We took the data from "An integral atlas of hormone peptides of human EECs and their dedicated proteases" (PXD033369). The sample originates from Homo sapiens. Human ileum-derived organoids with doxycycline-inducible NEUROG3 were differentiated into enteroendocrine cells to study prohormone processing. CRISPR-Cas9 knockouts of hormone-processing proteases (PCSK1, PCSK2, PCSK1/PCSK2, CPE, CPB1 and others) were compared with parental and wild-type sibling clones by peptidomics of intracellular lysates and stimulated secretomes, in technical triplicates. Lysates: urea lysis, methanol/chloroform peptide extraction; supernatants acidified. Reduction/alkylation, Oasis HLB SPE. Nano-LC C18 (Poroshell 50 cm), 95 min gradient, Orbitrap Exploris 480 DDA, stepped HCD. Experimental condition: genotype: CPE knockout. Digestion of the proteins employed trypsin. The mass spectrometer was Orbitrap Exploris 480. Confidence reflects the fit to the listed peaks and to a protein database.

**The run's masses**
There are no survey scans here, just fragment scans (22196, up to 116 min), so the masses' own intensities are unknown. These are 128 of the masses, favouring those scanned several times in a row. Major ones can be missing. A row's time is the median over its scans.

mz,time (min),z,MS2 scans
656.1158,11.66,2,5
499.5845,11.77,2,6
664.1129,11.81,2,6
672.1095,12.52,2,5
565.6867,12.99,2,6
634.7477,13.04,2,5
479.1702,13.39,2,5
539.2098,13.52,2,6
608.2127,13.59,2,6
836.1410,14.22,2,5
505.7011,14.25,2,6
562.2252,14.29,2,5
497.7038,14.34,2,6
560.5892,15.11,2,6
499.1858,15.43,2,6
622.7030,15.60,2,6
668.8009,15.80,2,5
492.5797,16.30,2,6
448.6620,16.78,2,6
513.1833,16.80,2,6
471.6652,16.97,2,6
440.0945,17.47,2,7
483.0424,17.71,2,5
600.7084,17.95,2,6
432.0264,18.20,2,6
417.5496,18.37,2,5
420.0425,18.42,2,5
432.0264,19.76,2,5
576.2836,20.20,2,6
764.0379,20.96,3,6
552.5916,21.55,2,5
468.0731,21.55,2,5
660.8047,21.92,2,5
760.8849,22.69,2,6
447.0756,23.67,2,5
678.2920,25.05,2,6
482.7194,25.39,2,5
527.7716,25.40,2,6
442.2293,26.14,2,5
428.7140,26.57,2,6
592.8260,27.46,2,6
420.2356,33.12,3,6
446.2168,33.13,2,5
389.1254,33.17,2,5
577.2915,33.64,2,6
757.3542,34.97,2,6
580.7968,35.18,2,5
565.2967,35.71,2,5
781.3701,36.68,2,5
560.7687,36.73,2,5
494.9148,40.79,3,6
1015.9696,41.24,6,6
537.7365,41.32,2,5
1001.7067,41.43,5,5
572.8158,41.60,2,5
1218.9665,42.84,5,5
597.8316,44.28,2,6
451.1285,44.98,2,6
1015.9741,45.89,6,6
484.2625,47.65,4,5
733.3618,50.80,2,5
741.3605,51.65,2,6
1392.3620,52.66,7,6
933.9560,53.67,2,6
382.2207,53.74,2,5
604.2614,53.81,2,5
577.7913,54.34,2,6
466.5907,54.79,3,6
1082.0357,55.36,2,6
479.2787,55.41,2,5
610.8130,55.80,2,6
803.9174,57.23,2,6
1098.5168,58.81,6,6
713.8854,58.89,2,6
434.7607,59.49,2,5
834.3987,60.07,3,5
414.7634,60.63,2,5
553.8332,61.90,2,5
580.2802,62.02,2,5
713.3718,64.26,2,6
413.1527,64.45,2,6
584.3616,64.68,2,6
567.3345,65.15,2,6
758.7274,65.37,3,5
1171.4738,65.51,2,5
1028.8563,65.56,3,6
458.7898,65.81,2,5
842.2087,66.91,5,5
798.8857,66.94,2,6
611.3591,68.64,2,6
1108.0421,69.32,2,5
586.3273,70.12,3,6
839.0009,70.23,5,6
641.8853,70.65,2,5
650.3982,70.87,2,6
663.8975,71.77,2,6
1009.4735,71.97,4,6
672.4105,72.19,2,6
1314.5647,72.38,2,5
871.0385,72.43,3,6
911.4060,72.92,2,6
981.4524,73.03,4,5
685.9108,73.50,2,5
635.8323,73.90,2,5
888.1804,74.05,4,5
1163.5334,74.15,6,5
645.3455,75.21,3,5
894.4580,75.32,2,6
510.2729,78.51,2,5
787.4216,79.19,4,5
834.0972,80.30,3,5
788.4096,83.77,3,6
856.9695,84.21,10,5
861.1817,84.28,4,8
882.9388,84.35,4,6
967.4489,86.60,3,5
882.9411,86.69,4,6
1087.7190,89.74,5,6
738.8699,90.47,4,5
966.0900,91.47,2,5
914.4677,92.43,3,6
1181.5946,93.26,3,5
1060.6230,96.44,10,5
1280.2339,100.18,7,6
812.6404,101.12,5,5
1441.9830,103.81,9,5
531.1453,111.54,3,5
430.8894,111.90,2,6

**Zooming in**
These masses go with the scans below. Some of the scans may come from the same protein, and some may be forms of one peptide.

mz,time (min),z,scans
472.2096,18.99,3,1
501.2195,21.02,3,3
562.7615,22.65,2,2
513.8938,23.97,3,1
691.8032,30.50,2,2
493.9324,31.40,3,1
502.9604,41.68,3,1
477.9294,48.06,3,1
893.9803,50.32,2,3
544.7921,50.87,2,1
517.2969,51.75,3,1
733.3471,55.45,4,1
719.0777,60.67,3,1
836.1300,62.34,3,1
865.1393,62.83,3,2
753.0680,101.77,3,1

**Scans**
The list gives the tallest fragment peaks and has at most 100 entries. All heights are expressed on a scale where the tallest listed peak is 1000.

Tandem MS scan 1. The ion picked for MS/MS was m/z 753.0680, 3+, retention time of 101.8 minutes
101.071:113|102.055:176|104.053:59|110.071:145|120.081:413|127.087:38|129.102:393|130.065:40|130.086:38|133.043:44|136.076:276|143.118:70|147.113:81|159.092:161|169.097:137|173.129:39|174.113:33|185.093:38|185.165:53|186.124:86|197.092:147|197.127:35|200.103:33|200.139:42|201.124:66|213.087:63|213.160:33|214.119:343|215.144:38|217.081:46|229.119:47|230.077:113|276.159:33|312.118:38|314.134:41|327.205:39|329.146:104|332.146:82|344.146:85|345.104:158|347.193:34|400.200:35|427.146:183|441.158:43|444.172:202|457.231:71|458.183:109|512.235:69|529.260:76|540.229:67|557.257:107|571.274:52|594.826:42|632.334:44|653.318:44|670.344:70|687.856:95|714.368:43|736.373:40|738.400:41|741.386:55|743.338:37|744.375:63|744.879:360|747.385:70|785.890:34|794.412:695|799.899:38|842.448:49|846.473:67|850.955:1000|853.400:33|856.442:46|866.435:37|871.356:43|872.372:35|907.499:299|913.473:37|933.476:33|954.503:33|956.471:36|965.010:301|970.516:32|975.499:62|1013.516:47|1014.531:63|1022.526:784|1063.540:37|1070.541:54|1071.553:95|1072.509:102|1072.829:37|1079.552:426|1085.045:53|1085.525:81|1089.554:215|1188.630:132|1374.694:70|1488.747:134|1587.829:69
Peaks accounted for:
* 147.113 = y1 +K
* 1188.630 = y10
* 594.826 = y10++
* 687.856 = y11++ +W
* 1488.747 = y12 +N
* 744.879 = y12++
* 1587.829 = y13 +V
* 794.412 = y13++
* 850.955 = y14++ +I
* 907.499 = y15++ +I
* 965.010 = y16++ +D
* 1022.526 = y17++ +D
* 1079.552 = y18++ +N
* 214.119 = b2 +VN
* 329.146 = b3 +D
* 444.172 = b4 +D
* 557.257 = b5 +I
* 670.344 = b6 +I
* 956.471 = b16++
* 129.102 = y1-H2O
* 130.086 = y1-NH3
* 1071.553 = y9-H2O
* 736.373 = y12-NH3++
* 842.448 = y14-NH3++
* 1013.516 = y17-H2O++
* 1070.541 = y18-H2O++
* 197.092 = b2-NH3
* 312.118 = b3-NH3
* 427.146 = b4-NH3
* 540.229 = b5-NH3
* 653.318 = b6-NH3
* 866.435 = b8-NH3
* 186.124 = a2
* 529.260 = a5
* 747.385 = precursor-NH3+++
* 200.139 = internal AK
* 201.124 = internal DI-CO
* 229.119 = internal DI
* 230.077 = internal ND
* 345.104 = internal NDD
* 458.183 = internal NDDI
* 102.055 = immonium E
* 159.092 = immonium W
Interpretation: VNDDIIVNWVN(+0.98)ETLREAKK
Estimated confidence: probable, 85%
From: Plastin-2 (LCP1, P13796)

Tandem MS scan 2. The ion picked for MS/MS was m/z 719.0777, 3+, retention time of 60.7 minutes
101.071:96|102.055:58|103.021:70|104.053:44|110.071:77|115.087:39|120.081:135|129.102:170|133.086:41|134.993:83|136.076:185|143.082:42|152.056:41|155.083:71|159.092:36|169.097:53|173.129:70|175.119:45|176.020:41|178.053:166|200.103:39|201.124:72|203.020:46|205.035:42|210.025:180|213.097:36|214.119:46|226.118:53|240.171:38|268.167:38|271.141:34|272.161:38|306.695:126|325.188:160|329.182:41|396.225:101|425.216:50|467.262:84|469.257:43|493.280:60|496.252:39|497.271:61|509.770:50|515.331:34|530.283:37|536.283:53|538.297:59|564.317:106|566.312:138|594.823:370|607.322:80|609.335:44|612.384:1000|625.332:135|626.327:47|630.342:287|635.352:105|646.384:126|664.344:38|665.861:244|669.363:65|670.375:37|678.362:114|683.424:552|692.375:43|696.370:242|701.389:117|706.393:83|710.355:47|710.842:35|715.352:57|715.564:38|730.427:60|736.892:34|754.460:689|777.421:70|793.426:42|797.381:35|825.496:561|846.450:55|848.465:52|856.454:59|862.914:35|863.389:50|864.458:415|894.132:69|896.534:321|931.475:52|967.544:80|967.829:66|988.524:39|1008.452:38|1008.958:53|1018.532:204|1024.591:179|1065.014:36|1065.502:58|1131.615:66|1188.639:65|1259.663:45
Peaks accounted for:
* 175.119 = y1 +R
* 515.331 = y5
* 612.384 = y6 +P
* 306.695 = y6++
* 683.424 = y7 +A
* 754.460 = y8 +A
* 825.496 = y9 +A
* 896.534 = y10 +A
* 1024.591 = y12 +GA
* 646.384 = y15++ +PGL
* 730.427 = y17++ +PA
* 201.124 = b2 +SL
* 272.161 = b3 +A
* 329.182 = b4 +G
* 497.271 = b6 +PA
* 625.332 = b8 +GA
* 696.370 = b9 +A
* 793.426 = b10 +P
* 864.458 = b11 +A
* 1018.532 = b13 +PG
* 1131.615 = b14 +L
* 1188.639 = b15 +G
* 536.283 = b7-H2O
* 607.322 = b8-H2O
* 678.362 = b9-H2O
* 846.450 = b11-H2O
* 173.129 = a2
* 115.087 = internal AA-CO
* 143.082 = internal AA
* 155.083 = internal GP
* 169.097 = internal PA
* 200.103 = internal AGA
* 214.119 = internal AAA
* 226.118 = internal AGP
* 268.167 = internal PGL
* 271.141 = internal AGAA
* 325.188 = internal PGLG
* 396.225 = internal PGLGA
* 467.262 = internal PGLGAA
* 493.280 = internal PAPGLG
Interpretation: SLAGPAGAAPAPGLGAAAAAPGALVR
Estimated confidence: secure, 99%
From: Beta-1,3-N-acetylglucosaminyltransferase lunatic fringe (LFNG, Q8NES3)

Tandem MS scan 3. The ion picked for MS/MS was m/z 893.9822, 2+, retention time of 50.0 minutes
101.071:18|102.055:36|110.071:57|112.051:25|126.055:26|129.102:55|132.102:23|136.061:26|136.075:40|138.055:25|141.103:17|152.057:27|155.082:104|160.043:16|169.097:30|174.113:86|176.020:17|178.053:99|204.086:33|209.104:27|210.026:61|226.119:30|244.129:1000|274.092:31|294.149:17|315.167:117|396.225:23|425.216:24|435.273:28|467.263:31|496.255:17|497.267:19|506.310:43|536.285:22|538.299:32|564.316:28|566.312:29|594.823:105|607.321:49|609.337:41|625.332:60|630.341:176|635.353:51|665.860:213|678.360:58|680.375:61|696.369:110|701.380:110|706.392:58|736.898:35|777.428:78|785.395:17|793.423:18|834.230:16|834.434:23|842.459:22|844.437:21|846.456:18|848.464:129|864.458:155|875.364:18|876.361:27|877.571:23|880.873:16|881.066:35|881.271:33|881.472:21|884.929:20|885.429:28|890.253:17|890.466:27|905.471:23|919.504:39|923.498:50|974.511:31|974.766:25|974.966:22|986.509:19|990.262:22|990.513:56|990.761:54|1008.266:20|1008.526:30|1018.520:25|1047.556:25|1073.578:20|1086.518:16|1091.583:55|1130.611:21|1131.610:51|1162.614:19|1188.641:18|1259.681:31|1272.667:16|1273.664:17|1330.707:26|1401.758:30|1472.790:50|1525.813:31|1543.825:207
Compared with scan 2, this peptide measures about 368.26 Da lighter. Recurring here: scan 2's b6, b8, b9, b10, b11, b13, b14 and b15. Shifted by that mass: scan 2's y6 to 244.129 (y3 here), y7 to 315.167 (y4 here).
Peaks accounted for:
* 244.129 = y3 +PGA
* 315.167 = y4 +A
* 923.498 = y12
* 1091.583 = y14 +PA
* 1162.614 = y15 +A
* 497.267 = b6
* 625.332 = b8 +GA
* 696.369 = b9 +A
* 793.423 = b10 +P
* 864.458 = b11 +A
* 1018.520 = b13 +PG
* 1131.610 = b14 +L
* 1188.641 = b15 +G
* 1259.681 = b16 +A
* 1330.707 = b17 +A
* 1401.758 = b18 +A
* 1472.790 = b19 +A
* 1543.825 = b20 +A
* 226.119 = y3-H2O
* 536.285 = b7-H2O
* 607.321 = b8-H2O
* 678.360 = b9-H2O
* 846.456 = b11-H2O
* 1525.813 = b20-H2O
* 141.103 = internal PA-CO
* 155.082 = internal GP
* 169.097 = internal PA
* 396.225 = internal PGLGA
* 467.263 = internal PGLGAA
Interpretation: SLAGPAGAAPAPGLGAAAAAPGA
Estimated confidence: secure, 99%
From: Beta-1,3-N-acetylglucosaminyltransferase lunatic fringe (LFNG, Q8NES3)

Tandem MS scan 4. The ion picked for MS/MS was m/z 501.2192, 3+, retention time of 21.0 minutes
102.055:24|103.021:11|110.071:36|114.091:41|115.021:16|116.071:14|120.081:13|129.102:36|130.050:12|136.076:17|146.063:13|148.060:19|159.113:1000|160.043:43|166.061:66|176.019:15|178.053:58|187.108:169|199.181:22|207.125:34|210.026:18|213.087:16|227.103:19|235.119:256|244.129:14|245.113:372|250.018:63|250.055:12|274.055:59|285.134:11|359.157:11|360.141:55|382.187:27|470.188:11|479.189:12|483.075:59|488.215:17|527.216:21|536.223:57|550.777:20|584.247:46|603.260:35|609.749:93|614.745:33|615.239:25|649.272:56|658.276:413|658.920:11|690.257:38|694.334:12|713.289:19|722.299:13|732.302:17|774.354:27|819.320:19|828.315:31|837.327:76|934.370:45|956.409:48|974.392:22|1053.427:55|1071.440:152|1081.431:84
Peaks accounted for:
* 148.060 = y1 +E
* 245.113 = y2 +P
* 360.141 = y3 +D
* 603.260 = y5 +DK
* 732.302 = y6 +E
* 934.370 = y8 +SD
* 1081.431 = y9 +F
* 609.749 = y10++ +H
* 658.276 = y11++ +P
* 187.108 = b2 +SV
* 130.050 = y1-H2O
* 227.103 = y2-H2O
* 649.272 = y11-H2O++
* 159.113 = a2
* 207.125 = internal PH-CO
* 213.087 = internal DP
* 235.119 = internal PH
* 244.129 = internal DK
* 285.134 = internal HF
* 359.157 = internal DKD
* 382.187 = internal PHF
* 584.247 = internal PHFSD
* 713.289 = internal PHFSDE
* 102.055 = immonium E
* 110.071 = immonium H
* 120.081 = immonium F
Interpretation: SVPHFSDEDKDPE
Estimated confidence: secure, 99%
From: Neuroendocrine protein 7B2 (SCG5, P05408)

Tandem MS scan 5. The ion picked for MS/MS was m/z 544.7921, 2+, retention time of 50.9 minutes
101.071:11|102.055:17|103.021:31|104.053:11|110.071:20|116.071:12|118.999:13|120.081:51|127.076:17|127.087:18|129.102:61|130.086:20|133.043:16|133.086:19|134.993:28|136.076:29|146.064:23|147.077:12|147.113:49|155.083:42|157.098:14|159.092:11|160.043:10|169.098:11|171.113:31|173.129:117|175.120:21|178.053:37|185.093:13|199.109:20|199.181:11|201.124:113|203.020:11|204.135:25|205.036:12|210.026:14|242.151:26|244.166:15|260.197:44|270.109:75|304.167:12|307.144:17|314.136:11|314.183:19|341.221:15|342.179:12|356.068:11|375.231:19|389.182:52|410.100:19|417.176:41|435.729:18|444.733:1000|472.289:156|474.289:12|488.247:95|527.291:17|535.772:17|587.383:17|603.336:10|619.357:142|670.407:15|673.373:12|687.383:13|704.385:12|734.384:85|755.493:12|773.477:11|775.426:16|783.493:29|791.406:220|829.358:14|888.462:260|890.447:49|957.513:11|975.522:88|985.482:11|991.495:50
Peaks accounted for:
* 175.120 = y1 +R
* 472.289 = y4 +PSL
* 619.357 = y5 +F
* 734.384 = y6 +D
* 791.406 = y7 +G
* 888.462 = y8 +P
* 444.733 = y8++
* 488.247 = y9++ +S
* 201.124 = b2 +IS
* 435.729 = y8-H2O++
* 173.129 = a2
* 127.087 = internal PG-CO
* 155.083 = internal PG
* 157.098 = internal SP-CO
* 185.093 = internal SP
* 270.109 = internal PGD
* 417.176 = internal PGDF
* 120.081 = immonium F
Interpretation: ISPGDFPSLR
Estimated confidence: secure, 99%
From: EH domain-containing protein 1 (EHD1, Q9H4M9)

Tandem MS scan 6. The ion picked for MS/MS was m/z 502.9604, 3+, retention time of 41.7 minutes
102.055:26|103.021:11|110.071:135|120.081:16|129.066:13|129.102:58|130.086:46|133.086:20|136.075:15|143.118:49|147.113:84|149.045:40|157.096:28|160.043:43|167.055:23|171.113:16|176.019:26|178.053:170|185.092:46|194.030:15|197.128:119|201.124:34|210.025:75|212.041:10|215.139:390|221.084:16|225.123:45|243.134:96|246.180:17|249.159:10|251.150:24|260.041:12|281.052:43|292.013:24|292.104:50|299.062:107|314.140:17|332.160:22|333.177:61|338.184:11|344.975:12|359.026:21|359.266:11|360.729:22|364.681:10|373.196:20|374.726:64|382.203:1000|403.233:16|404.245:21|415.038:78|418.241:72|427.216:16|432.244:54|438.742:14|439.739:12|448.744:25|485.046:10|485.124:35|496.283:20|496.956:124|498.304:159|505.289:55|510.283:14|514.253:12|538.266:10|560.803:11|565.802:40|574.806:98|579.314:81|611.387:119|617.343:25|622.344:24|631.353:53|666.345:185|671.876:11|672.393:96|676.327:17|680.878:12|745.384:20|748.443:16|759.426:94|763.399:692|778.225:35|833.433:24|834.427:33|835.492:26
Peaks accounted for:
* 147.113 = y1 +K
* 246.180 = y2 +V
* 359.266 = y3 +I
* 672.393 = y6 +PSE
* 759.426 = y7 +S
* 448.744 = y8++ +H
* 505.289 = y9++ +L
* 498.304 = b4
* 611.387 = b5 +L
* 748.443 = b6 +H
* 374.726 = b6++
* 418.241 = b7++ +S
* 510.283 = b9++ +PS
* 574.806 = b10++ +E
* 631.353 = b11++ +I
* 680.878 = b12++ +V
* 129.102 = y1-H2O
* 130.086 = y1-NH3
* 439.739 = y8-H2O++
* 496.283 = y9-H2O++
* 565.802 = b10-H2O++
* 622.344 = b11-H2O++
* 671.876 = b12-H2O++
* 496.956 = precursor-H2O+++
* 338.184 = internal LHS
* 102.055 = immonium E
* 110.071 = immonium H
Interpretation: RLIDLHSPSEIVK
Estimated confidence: secure, 99%
From: Small ribosomal subunit protein uS10 (RPS20, P60866)
Likely interfering peptide: ELPSFVGEK, 2+, precursor 503.27. Ions: b2 243.134, y3 333.177, b4 427.216, y4 432.244, y5 579.314, y6 666.345, y7 763.399

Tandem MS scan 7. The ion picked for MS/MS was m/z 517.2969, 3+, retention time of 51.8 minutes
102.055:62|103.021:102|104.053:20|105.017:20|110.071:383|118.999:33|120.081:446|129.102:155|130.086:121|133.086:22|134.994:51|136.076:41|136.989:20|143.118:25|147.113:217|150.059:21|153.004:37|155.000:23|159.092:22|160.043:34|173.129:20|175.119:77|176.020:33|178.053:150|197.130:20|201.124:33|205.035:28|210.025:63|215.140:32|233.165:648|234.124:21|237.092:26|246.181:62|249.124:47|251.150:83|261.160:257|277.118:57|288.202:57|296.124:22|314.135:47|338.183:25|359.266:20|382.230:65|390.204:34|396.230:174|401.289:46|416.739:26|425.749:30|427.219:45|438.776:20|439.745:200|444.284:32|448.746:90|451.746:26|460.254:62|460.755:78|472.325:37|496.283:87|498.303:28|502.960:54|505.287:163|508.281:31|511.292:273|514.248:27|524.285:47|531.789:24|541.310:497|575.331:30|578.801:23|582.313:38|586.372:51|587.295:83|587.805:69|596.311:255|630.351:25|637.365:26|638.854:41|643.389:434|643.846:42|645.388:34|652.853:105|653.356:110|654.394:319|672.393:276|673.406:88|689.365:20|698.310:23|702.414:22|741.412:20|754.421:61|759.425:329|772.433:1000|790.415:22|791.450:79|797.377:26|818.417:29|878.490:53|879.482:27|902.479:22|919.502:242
Relative to scan 6, this peptide measures about 43.01 Da heavier. Shared peaks include that scan's y1, y2, y3, y6, y7, y8++ and y9++. Shifted by that mass, divided by the ion's charge: that scan's b4 to 541.310, b5 to 654.394, b6 to 791.450, b6++ to 396.230, b7++ to 439.745.
Peaks accounted for:
* 147.113 = y1 +K
* 246.181 = y2 +V
* 359.266 = y3 +I
* 672.393 = y6 +PSE
* 759.425 = y7 +S
* 448.746 = y8++ +H
* 505.287 = y9++ +L
* 541.310 = b4
* 654.394 = b5 +L
* 791.450 = b6 +H
* 396.230 = b6++
* 878.490 = b7 +S
* 439.745 = b7++
* 531.789 = b9++ +PS
* 596.311 = b10++ +E
* 652.853 = b11++ +I
* 129.102 = y1-H2O
* 130.086 = y1-NH3
* 741.412 = y7-H2O
* 496.283 = y9-H2O++
* 524.285 = b4-NH3
* 637.365 = b5-NH3
* 643.846 = b11-H2O++
* 511.292 = precursor-H2O+++
* 251.150 = internal LH
* 296.124 = internal PSE-H2O
* 314.135 = internal PSE
* 338.183 = internal LHS
* 427.219 = internal PSEI
* 102.055 = immonium E
* 110.071 = immonium H
* 653.356 = b11++ isotope
Interpretation: (+43.01)-RLIDLHSPSEIVK
Estimated confidence: favoured, 70%
From: Small ribosomal subunit protein uS10 (RPS20, P60866), if the peptide is right

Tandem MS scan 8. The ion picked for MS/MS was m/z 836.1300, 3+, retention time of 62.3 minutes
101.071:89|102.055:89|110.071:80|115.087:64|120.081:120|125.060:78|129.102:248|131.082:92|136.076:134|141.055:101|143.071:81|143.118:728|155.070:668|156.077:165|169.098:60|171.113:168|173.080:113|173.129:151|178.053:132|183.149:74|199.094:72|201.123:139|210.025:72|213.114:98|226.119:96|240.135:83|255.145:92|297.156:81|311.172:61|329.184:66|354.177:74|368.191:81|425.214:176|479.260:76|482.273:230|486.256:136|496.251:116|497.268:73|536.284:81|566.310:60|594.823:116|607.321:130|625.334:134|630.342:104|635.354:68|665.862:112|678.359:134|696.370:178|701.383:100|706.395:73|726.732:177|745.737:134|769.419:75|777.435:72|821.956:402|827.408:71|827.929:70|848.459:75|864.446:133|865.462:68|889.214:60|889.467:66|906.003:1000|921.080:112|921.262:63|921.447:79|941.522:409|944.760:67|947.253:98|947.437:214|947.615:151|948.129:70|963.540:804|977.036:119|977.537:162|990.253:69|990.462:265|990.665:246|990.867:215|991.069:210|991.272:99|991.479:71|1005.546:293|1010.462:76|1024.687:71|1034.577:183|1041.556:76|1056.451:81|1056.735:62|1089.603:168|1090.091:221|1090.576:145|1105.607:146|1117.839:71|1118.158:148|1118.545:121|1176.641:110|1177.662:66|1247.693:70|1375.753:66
Relative to scan 2, the neutral mass is about 351.16 Da heavier. Recurring here: that scan's b2, b4, b6, b8, b9 and b11. Moved by the same mass, divided by the ion's charge: that scan's y6 to 963.540 (y9 here), y6++ to 482.273 (y9++ here), y7 to 1034.577 (y10 here), y8 to 1105.607 (y11 here), y9 to 1176.641 (y12 here).
Peaks accounted for:
* 156.077 = y1 +H
* 255.145 = y2 +V
* 963.540 = y9
* 482.273 = y9++
* 1034.577 = y10 +A
* 1105.607 = y11 +A
* 1176.641 = y12 +A
* 1247.693 = y13 +A
* 1375.753 = y15 +GA
* 821.956 = y18++ +PGL
* 906.003 = y20++ +PA
* 941.522 = y21++ +A
* 977.036 = y22++ +A
* 1005.546 = y23++ +G
* 1089.603 = y25++ +PA
* 745.737 = y26+++ +G
* 769.419 = y27+++ +A
* 201.123 = b2 +SL
* 329.184 = b4 +AG
* 497.268 = b6 +PA
* 625.334 = b8 +GA
* 696.370 = b9 +A
* 864.446 = b11 +PA
* 311.172 = b4-H2O
* 479.260 = b6-H2O
* 536.284 = b7-H2O
* 607.321 = b8-H2O
* 678.359 = b9-H2O
* 173.129 = a2
* 226.119 = internal AGP
* 240.135 = internal AAP
* 297.156 = internal AGPA
* 368.191 = internal PAGAA
* 110.071 = immonium H
* 977.537 = y22++ isotope
Interpretation: SLAGPAGAAPAPGLGAAAAAPGALVRDVH
Estimated confidence: secure, 98%
From: Beta-1,3-N-acetylglucosaminyltransferase lunatic fringe (LFNG, Q8NES3)

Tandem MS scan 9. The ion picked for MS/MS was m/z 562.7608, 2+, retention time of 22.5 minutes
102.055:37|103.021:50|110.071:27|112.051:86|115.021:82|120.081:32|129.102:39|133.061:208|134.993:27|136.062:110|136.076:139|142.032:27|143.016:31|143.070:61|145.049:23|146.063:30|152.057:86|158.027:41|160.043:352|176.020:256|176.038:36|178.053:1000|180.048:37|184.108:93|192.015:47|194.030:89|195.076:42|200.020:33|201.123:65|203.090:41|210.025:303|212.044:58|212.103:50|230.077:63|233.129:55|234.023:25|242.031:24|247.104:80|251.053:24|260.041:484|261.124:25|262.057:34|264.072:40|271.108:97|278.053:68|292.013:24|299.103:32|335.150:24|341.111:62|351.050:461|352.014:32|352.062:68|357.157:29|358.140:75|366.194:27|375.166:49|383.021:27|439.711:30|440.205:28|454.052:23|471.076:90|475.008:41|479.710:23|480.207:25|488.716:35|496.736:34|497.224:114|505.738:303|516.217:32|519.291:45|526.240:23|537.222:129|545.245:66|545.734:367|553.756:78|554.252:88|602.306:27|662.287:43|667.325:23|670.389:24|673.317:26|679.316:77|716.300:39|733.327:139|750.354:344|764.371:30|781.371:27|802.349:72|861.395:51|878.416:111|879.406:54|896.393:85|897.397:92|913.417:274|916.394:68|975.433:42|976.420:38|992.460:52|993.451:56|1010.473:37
Peaks accounted for:
* 133.061 = y1 +N
* 247.104 = y2 +N
* 679.316 = y5 +RFE
* 750.354 = y6 +A
* 913.417 = y7 +Y
* 1010.473 = y8 +P
* 505.738 = y8++
* 212.103 = b2 +NP
* 375.166 = b3 +Y
* 602.306 = b5 +AR
* 878.416 = b7 +FE
* 439.711 = b7++
* 992.460 = b8 +N
* 496.736 = b8++
* 230.077 = y2-NH3
* 662.287 = y5-NH3
* 733.327 = y6-NH3
* 896.393 = y7-NH3
* 993.451 = y8-NH3
* 497.224 = y8-NH3++
* 195.076 = b2-NH3
* 357.157 = b3-H2O
* 358.140 = b3-NH3
* 861.395 = b7-NH3
* 975.433 = b8-NH3
* 184.108 = a2
* 553.756 = precursor-H2O++
* 554.252 = precursor-NH3++
* 764.371 = internal PYARFE
* 102.055 = immonium E
* 120.081 = immonium F
* 136.076 = immonium Y
* 897.397 = y7-NH3 isotope
Interpretation: NPYARFENN
Estimated confidence: secure, 99%
From: Pituitary tumor-transforming gene 1 protein-interacting protein (PTTG1IP, P53801)

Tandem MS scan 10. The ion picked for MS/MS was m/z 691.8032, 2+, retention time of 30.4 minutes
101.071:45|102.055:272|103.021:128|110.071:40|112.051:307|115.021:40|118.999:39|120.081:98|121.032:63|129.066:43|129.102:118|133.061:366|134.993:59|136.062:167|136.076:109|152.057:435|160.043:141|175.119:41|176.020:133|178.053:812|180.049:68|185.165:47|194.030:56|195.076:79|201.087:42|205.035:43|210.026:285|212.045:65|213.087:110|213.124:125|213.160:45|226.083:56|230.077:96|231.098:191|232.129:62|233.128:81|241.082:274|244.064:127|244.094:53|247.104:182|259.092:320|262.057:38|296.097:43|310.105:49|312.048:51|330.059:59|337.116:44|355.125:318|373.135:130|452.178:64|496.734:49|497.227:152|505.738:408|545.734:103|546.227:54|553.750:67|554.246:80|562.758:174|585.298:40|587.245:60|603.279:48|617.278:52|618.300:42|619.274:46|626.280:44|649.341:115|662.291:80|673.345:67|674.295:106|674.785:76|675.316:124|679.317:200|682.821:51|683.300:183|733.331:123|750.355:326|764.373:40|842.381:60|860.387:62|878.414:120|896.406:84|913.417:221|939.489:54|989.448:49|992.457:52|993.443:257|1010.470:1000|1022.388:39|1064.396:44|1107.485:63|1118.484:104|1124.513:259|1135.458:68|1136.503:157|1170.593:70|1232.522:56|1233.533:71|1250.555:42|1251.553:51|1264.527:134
Relative to scan 9, this peptide measures about 258.08 Da heavier. The peaks in common include that scan's y1, y2, y5, y6, y7, y8 and y8++. Shifted by that mass: that scan's b5 to 860.387 (b7 here), b7 to 1136.503 (b9 here), b8 to 1250.555 (b10 here).
Peaks accounted for:
* 133.061 = y1 +N
* 247.104 = y2 +N
* 679.317 = y5 +RFE
* 750.355 = y6 +A
* 913.417 = y7 +Y
* 1010.470 = y8 +P
* 505.738 = y8++
* 1124.513 = y9 +N
* 562.758 = y9++
* 259.092 = b2 +EE
* 373.135 = b3 +N
* 860.387 = b7
* 1136.503 = b9 +FE
* 1250.555 = b10 +N
* 230.077 = y2-NH3
* 662.291 = y5-NH3
* 733.331 = y6-NH3
* 992.457 = y8-H2O
* 993.443 = y8-NH3
* 496.734 = y8-H2O++
* 497.227 = y8-NH3++
* 1107.485 = y9-NH3
* 553.750 = y9-H2O++
* 554.246 = y9-NH3++
* 241.082 = b2-H2O
* 355.125 = b3-H2O
* 452.178 = b4-H2O
* 842.381 = b7-H2O
* 989.448 = b8-H2O
* 1118.484 = b9-H2O
* 102.055 = a1
* 231.098 = a2
* 226.083 = internal EN-H2O
* 244.094 = internal EN
* 764.373 = internal PYARFE
* 120.081 = immonium F
* 136.076 = immonium Y
* 1251.553 = b10 isotope
Interpretation: EENPYARFENN
Estimated confidence: secure, 99%
From: Pituitary tumor-transforming gene 1 protein-interacting protein (PTTG1IP, P53801)

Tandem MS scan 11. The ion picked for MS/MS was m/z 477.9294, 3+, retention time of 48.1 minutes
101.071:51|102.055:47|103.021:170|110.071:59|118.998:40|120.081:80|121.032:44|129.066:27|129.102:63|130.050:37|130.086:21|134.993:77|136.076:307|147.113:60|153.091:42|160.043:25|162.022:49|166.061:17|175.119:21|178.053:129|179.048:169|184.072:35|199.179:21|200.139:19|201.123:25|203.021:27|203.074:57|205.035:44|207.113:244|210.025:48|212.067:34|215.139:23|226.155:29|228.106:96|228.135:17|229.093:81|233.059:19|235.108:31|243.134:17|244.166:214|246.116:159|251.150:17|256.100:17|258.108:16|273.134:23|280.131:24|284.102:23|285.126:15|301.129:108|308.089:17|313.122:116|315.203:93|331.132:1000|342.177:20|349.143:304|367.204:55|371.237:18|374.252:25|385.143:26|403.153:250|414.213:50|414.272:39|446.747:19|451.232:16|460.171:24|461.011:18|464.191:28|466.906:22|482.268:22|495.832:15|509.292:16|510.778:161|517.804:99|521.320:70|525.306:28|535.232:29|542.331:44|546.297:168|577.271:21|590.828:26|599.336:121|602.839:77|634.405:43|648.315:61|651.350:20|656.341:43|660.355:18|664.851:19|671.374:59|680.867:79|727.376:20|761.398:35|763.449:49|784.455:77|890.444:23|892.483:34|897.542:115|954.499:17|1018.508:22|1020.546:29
Peaks accounted for:
* 147.113 = y1 +K
* 244.166 = y2 +P
* 315.203 = y3 +A
* 414.272 = y4 +V
* 542.331 = y5 +Q
* 671.374 = y6 +E
* 784.455 = y7 +L
* 897.542 = y8 +L
* 517.804 = y9++ +H
* 599.336 = y10++ +Y
* 680.867 = y11++ +Y
* 235.108 = b2 +AY
* 535.232 = b4 +YH
* 648.315 = b5 +L
* 761.398 = b6 +L
* 890.444 = b7 +E
* 1018.508 = b8 +Q
* 129.102 = y1-H2O
* 130.086 = y1-NH3
* 226.155 = y2-H2O
* 525.306 = y5-NH3
* 509.292 = y9-NH3++
* 590.828 = y10-NH3++
* 207.113 = a2
* 414.213 = internal YHL
* 464.191 = internal YYH
* 101.071 = immonium Q
* 102.055 = immonium E
* 110.071 = immonium H
* 136.076 = immonium Y
Interpretation: AYYHLLEQVAPK
Estimated confidence: secure, 99%
From: Plastin-2 (LCP1, P13796)

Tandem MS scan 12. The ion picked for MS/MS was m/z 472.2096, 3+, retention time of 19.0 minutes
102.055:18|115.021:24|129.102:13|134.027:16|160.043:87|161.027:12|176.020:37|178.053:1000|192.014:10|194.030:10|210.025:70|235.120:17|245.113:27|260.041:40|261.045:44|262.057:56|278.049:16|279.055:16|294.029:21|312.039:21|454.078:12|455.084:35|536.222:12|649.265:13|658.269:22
Peaks accounted for:
* 245.113 = y2 +PE
* 658.269 = y11++
* 649.265 = y11-H2O++
* 102.055 = immonium E
Interpretation: VPHFSDEDKDPE
Estimated confidence: uncertain, 60%
From: Neuroendocrine protein 7B2 (SCG5, P05408), if the peptide is right

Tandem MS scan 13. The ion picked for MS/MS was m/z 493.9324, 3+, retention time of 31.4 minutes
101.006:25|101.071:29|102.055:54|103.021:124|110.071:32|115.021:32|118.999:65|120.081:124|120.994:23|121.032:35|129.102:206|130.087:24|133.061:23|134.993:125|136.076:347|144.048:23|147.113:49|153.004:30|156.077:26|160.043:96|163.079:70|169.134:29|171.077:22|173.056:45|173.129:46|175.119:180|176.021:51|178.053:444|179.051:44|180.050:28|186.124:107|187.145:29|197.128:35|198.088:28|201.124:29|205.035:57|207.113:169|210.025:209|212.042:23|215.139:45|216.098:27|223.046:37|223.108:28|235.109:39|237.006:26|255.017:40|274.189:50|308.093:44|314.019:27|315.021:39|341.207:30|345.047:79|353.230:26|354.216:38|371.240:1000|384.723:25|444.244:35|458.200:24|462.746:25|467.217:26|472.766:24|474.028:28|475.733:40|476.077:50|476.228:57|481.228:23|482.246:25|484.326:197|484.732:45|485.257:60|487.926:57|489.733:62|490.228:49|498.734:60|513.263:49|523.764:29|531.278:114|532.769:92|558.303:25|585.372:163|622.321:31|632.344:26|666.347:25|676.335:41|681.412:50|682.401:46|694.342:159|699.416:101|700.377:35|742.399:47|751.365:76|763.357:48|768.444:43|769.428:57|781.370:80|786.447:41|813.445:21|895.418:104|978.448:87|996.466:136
Peaks accounted for:
* 175.119 = y1 +R
* 895.418 = y7
* 996.466 = y8 +T
* 498.734 = y8++
* 371.240 = b3 +NKK
* 186.124 = b3++
* 484.326 = b4 +I
* 585.372 = b5 +T
* 978.448 = y8-H2O
* 489.733 = y8-H2O++
* 353.230 = b3-H2O
* 354.216 = b3-NH3
* 523.764 = b9-NH3++
* 487.926 = precursor-H2O+++
* 102.055 = immonium E
* 120.081 = immonium F
Interpretation: NKKITFEDSEIR
Estimated confidence: probable, 85%
From: G-protein coupled receptor 22 (GPR22, Q99680)

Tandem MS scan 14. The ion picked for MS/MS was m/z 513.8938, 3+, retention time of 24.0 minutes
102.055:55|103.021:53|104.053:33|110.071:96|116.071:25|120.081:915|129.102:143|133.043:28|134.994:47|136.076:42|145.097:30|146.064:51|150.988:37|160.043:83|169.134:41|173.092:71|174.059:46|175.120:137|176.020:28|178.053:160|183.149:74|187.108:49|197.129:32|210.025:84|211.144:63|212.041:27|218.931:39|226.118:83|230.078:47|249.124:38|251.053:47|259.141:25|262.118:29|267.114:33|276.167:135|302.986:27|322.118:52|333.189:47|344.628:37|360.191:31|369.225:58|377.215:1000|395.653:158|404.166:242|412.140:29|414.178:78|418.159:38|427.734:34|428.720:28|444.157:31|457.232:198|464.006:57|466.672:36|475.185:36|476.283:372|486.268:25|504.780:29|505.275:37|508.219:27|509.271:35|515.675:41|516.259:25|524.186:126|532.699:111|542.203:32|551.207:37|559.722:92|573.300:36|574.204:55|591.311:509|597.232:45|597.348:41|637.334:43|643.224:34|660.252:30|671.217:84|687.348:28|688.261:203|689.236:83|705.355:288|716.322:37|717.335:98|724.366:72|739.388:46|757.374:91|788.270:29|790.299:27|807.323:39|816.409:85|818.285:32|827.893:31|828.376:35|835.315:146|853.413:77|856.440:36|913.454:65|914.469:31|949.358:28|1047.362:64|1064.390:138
Peaks accounted for:
* 175.120 = y1 +R
* 276.167 = y2 +T
* 377.215 = y3 +T
* 476.283 = y4 +V
* 591.311 = y5 +D
* 705.355 = y6 +N
* 414.178 = b3 +FEH
* 574.204 = b4 +C(+57.02)
* 688.261 = b5 +N
* 344.628 = b5++
* 835.315 = b6 +F
* 418.159 = b6++
* 949.358 = b7 +N
* 475.185 = b7++
* 1064.390 = b8 +D
* 532.699 = b8++
* 259.141 = y2-NH3
* 360.191 = y3-NH3
* 573.300 = y5-H2O
* 687.348 = y6-H2O
* 671.217 = b5-NH3
* 818.285 = b6-NH3
* 466.672 = b7-NH3++
* 1047.362 = b8-NH3
* 524.186 = b8-NH3++
* 249.124 = a2
* 660.252 = a5
* 807.323 = a6
* 508.219 = precursor-NH3+++
* 230.078 = internal ND
* 262.118 = internal NF
* 412.140 = internal HC(+57.02)N
* 102.055 = immonium E
* 110.071 = immonium H
* 120.081 = immonium F
* 133.043 = immonium C(cam)
Interpretation: FEHC(+57.02)NFNDVTTR
Estimated confidence: secure, 99%
From: CD59 glycoprotein (CD59, P13987)

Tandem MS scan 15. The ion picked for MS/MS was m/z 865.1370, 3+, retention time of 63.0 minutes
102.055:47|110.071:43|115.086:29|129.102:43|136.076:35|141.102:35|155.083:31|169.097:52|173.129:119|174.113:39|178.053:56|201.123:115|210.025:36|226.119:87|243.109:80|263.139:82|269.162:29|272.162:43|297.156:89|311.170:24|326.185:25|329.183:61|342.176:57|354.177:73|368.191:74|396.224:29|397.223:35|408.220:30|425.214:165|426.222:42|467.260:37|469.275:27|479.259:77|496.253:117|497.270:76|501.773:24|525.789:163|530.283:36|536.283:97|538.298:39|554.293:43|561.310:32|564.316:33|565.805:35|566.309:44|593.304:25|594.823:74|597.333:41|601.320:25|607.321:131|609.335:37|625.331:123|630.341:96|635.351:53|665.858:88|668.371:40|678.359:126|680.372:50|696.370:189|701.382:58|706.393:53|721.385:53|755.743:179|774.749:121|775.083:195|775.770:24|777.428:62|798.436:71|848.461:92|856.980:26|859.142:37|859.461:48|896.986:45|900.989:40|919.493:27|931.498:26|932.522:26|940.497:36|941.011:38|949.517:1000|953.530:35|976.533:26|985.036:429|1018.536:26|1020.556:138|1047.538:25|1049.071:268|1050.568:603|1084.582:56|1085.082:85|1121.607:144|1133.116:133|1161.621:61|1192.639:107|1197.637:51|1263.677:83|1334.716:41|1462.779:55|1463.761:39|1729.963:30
Against scan 8, the neutral mass is about 87.02 Da heavier. Shared peaks include that scan's b2, b4, b6, b8 and b9. Moved by the same mass, divided by the ion's charge: scan 8's y9 to 1050.568 (y10 here), y9++ to 525.789 (y10++ here), y10 to 1121.607 (y11 here), y11 to 1192.639 (y12 here), y12 to 1263.677 (y13 here).
Peaks accounted for:
* 243.109 = y2 +HS
* 342.176 = y3 +V
* 1050.568 = y10
* 525.789 = y10++
* 1121.607 = y11 +A
* 561.310 = y11++
* 1192.639 = y12 +A
* 1263.677 = y13 +A
* 1334.716 = y14 +A
* 1462.779 = y16 +GA
* 900.989 = y20++
* 949.517 = y21++ +P
* 985.036 = y22++ +A
* 1020.556 = y23++ +A
* 1049.071 = y24++ +G
* 1084.582 = y25++ +A
* 1133.116 = y26++ +P
* 1161.621 = y27++ +G
* 774.749 = y27+++
* 201.123 = b2 +SL
* 272.162 = b3 +A
* 329.183 = b4 +G
* 497.270 = b6 +PA
* 554.293 = b7 +G
* 625.331 = b8 +A
* 696.370 = b9 +A
* 1018.536 = b13
* 941.011 = y21-NH3++
* 976.533 = y22-NH3++
* 311.170 = b4-H2O
* 408.220 = b5-H2O
* 479.259 = b6-H2O
* 536.283 = b7-H2O
* 607.321 = b8-H2O
* 678.359 = b9-H2O
* 173.129 = a2
* 469.275 = a6
* 597.333 = a8
* 668.371 = a9
* 859.461 = precursor-NH3+++
* 141.102 = internal PA-CO
* 155.083 = internal GP
* 169.097 = internal PA
* 226.119 = internal AGP
* 297.156 = internal AGPA
* 368.191 = internal PAGAA
* 396.224 = internal PGLGA
* 467.260 = internal PGLGAA
* 110.071 = immonium H
* 775.083 = y27+++ isotope
* 1085.082 = y25++ isotope
Interpretation: SLAGPAGAAPAPGLGAAAAAPGALVRDVHS
Estimated confidence: secure, 99%
From: Beta-1,3-N-acetylglucosaminyltransferase lunatic fringe (LFNG, Q8NES3)

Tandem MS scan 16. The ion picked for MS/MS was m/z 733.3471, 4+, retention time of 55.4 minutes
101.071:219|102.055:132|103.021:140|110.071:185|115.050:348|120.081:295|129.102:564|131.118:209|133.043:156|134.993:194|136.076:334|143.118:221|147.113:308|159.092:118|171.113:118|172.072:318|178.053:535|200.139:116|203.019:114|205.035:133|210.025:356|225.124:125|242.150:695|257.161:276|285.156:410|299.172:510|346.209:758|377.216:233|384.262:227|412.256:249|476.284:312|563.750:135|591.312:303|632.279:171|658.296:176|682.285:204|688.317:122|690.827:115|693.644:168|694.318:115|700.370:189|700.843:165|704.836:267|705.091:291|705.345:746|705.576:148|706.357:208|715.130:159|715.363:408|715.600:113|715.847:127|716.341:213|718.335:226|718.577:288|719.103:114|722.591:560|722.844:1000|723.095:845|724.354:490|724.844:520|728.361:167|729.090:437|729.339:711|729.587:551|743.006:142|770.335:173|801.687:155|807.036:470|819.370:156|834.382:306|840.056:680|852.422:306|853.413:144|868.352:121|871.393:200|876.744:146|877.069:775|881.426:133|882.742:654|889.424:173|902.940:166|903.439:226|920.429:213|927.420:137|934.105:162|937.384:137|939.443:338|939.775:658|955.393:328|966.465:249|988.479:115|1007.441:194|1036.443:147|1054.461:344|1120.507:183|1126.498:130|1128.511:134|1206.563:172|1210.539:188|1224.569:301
Compared with scan 14, this peptide measures about 1390.70 Da heavier. The peaks in common include that scan's y3, y4, y5 and y6.
Peaks accounted for:
* 377.216 = y3 +TTR
* 476.284 = y4 +V
* 591.312 = y5 +D
* 705.345 = y6 +N
* 852.422 = y7 +F
* 966.465 = y8 +N
* 1126.498 = y9 +C(+57.02)
* 563.750 = y9++
* 632.279 = y10++ +H
* 770.335 = y12++ +FE
* 834.382 = y13++ +K
* 927.420 = y14++ +W
* 1007.441 = y15++ +C(+57.02)
* 1128.511 = y17++ +NK
* 807.036 = y18+++ +Y
* 840.056 = y19+++ +V
* 882.742 = y20+++ +Q
* 920.429 = y21+++ +L
* 939.443 = y22+++ +G
* 704.836 = y22++++
* 115.050 = b1 +(+43.01)-A
* 172.072 = b2 +G
* 285.156 = b3 +L
* 902.940 = b14++
* 693.644 = b16+++ +C(+57.02)N
* 688.317 = y6-NH3
* 257.161 = a3
* 729.090 = precursor-NH3++++
* 299.172 = internal GLQ
* 101.071 = immonium Q
* 102.055 = immonium E
* 110.071 = immonium H
* 120.081 = immonium F
* 133.043 = immonium C(cam)
* 136.076 = immonium Y
* 159.092 = immonium W
* 705.091 = y22++++ isotope
* 729.339 = precursor-NH3++++ isotope
* 729.587 = precursor-NH3++++ 2nd isotope
* 903.439 = b14++ isotope
* 939.775 = y22+++ isotope
Interpretation: (+43.01)-AGLQVYNKC(+57.02)WKFEHC(+57.02)NFNDVTTR
Estimated confidence: favoured, 65%
From: CD59 glycoprotein (CD59, P13987), if the peptide is right

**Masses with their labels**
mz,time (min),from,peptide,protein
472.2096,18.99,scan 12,VPHFSDEDKDPE (uncertain),"SCG5, if the peptide is right"
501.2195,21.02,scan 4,SVPHFSDEDKDPE,SCG5
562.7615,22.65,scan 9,NPYARFENN,PTTG1IP
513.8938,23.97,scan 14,FEHC(+57.02)NFNDVTTR,CD59
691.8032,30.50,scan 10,EENPYARFENN,PTTG1IP
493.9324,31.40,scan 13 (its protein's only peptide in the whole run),NKKITFEDSEIR,GPR22 (rests on one peptide)
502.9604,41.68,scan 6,RLIDLHSPSEIVK,RPS20
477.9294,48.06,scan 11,AYYHLLEQVAPK,LCP1
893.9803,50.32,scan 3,SLAGPAGAAPAPGLGAAAAAPGA,LFNG
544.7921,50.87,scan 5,ISPGDFPSLR,EHD1
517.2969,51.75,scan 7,(+43.01)-RLIDLHSPSEIVK (uncertain),"RPS20, if the peptide is right"
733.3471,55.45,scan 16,(+43.01)-AGLQVYNKC(+57.02)WKFEHC(+57.02)NFNDVTTR (uncertain),"CD59, if the peptide is right"
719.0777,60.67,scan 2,SLAGPAGAAPAPGLGAAAAAPGALVR,LFNG
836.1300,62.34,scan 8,SLAGPAGAAPAPGLGAAAAAPGALVRDVH,LFNG
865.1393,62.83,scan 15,SLAGPAGAAPAPGLGAAAAAPGALVRDVHS,LFNG
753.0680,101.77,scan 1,VNDDIIVNWVN(+0.98)ETLREAKK,LCP1

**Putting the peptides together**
- Scans 1 and 11: 2 peptides of Plastin-2 (LCP1, P13796). These scans cover residues 298-309 and 516-534 of its 627 residues.
- Scans 2, 3, 8 and 15: 4 peptides of Beta-1,3-N-acetylglucosaminyltransferase lunatic fringe (LFNG, Q8NES3). These scans cover residues 44-73 of its 379 residues.
- Scans 9 and 10: 2 peptides of Pituitary tumor-transforming gene 1 protein-interacting protein (PTTG1IP, P53801). These scans cover residues 170-180 of its 180 residues.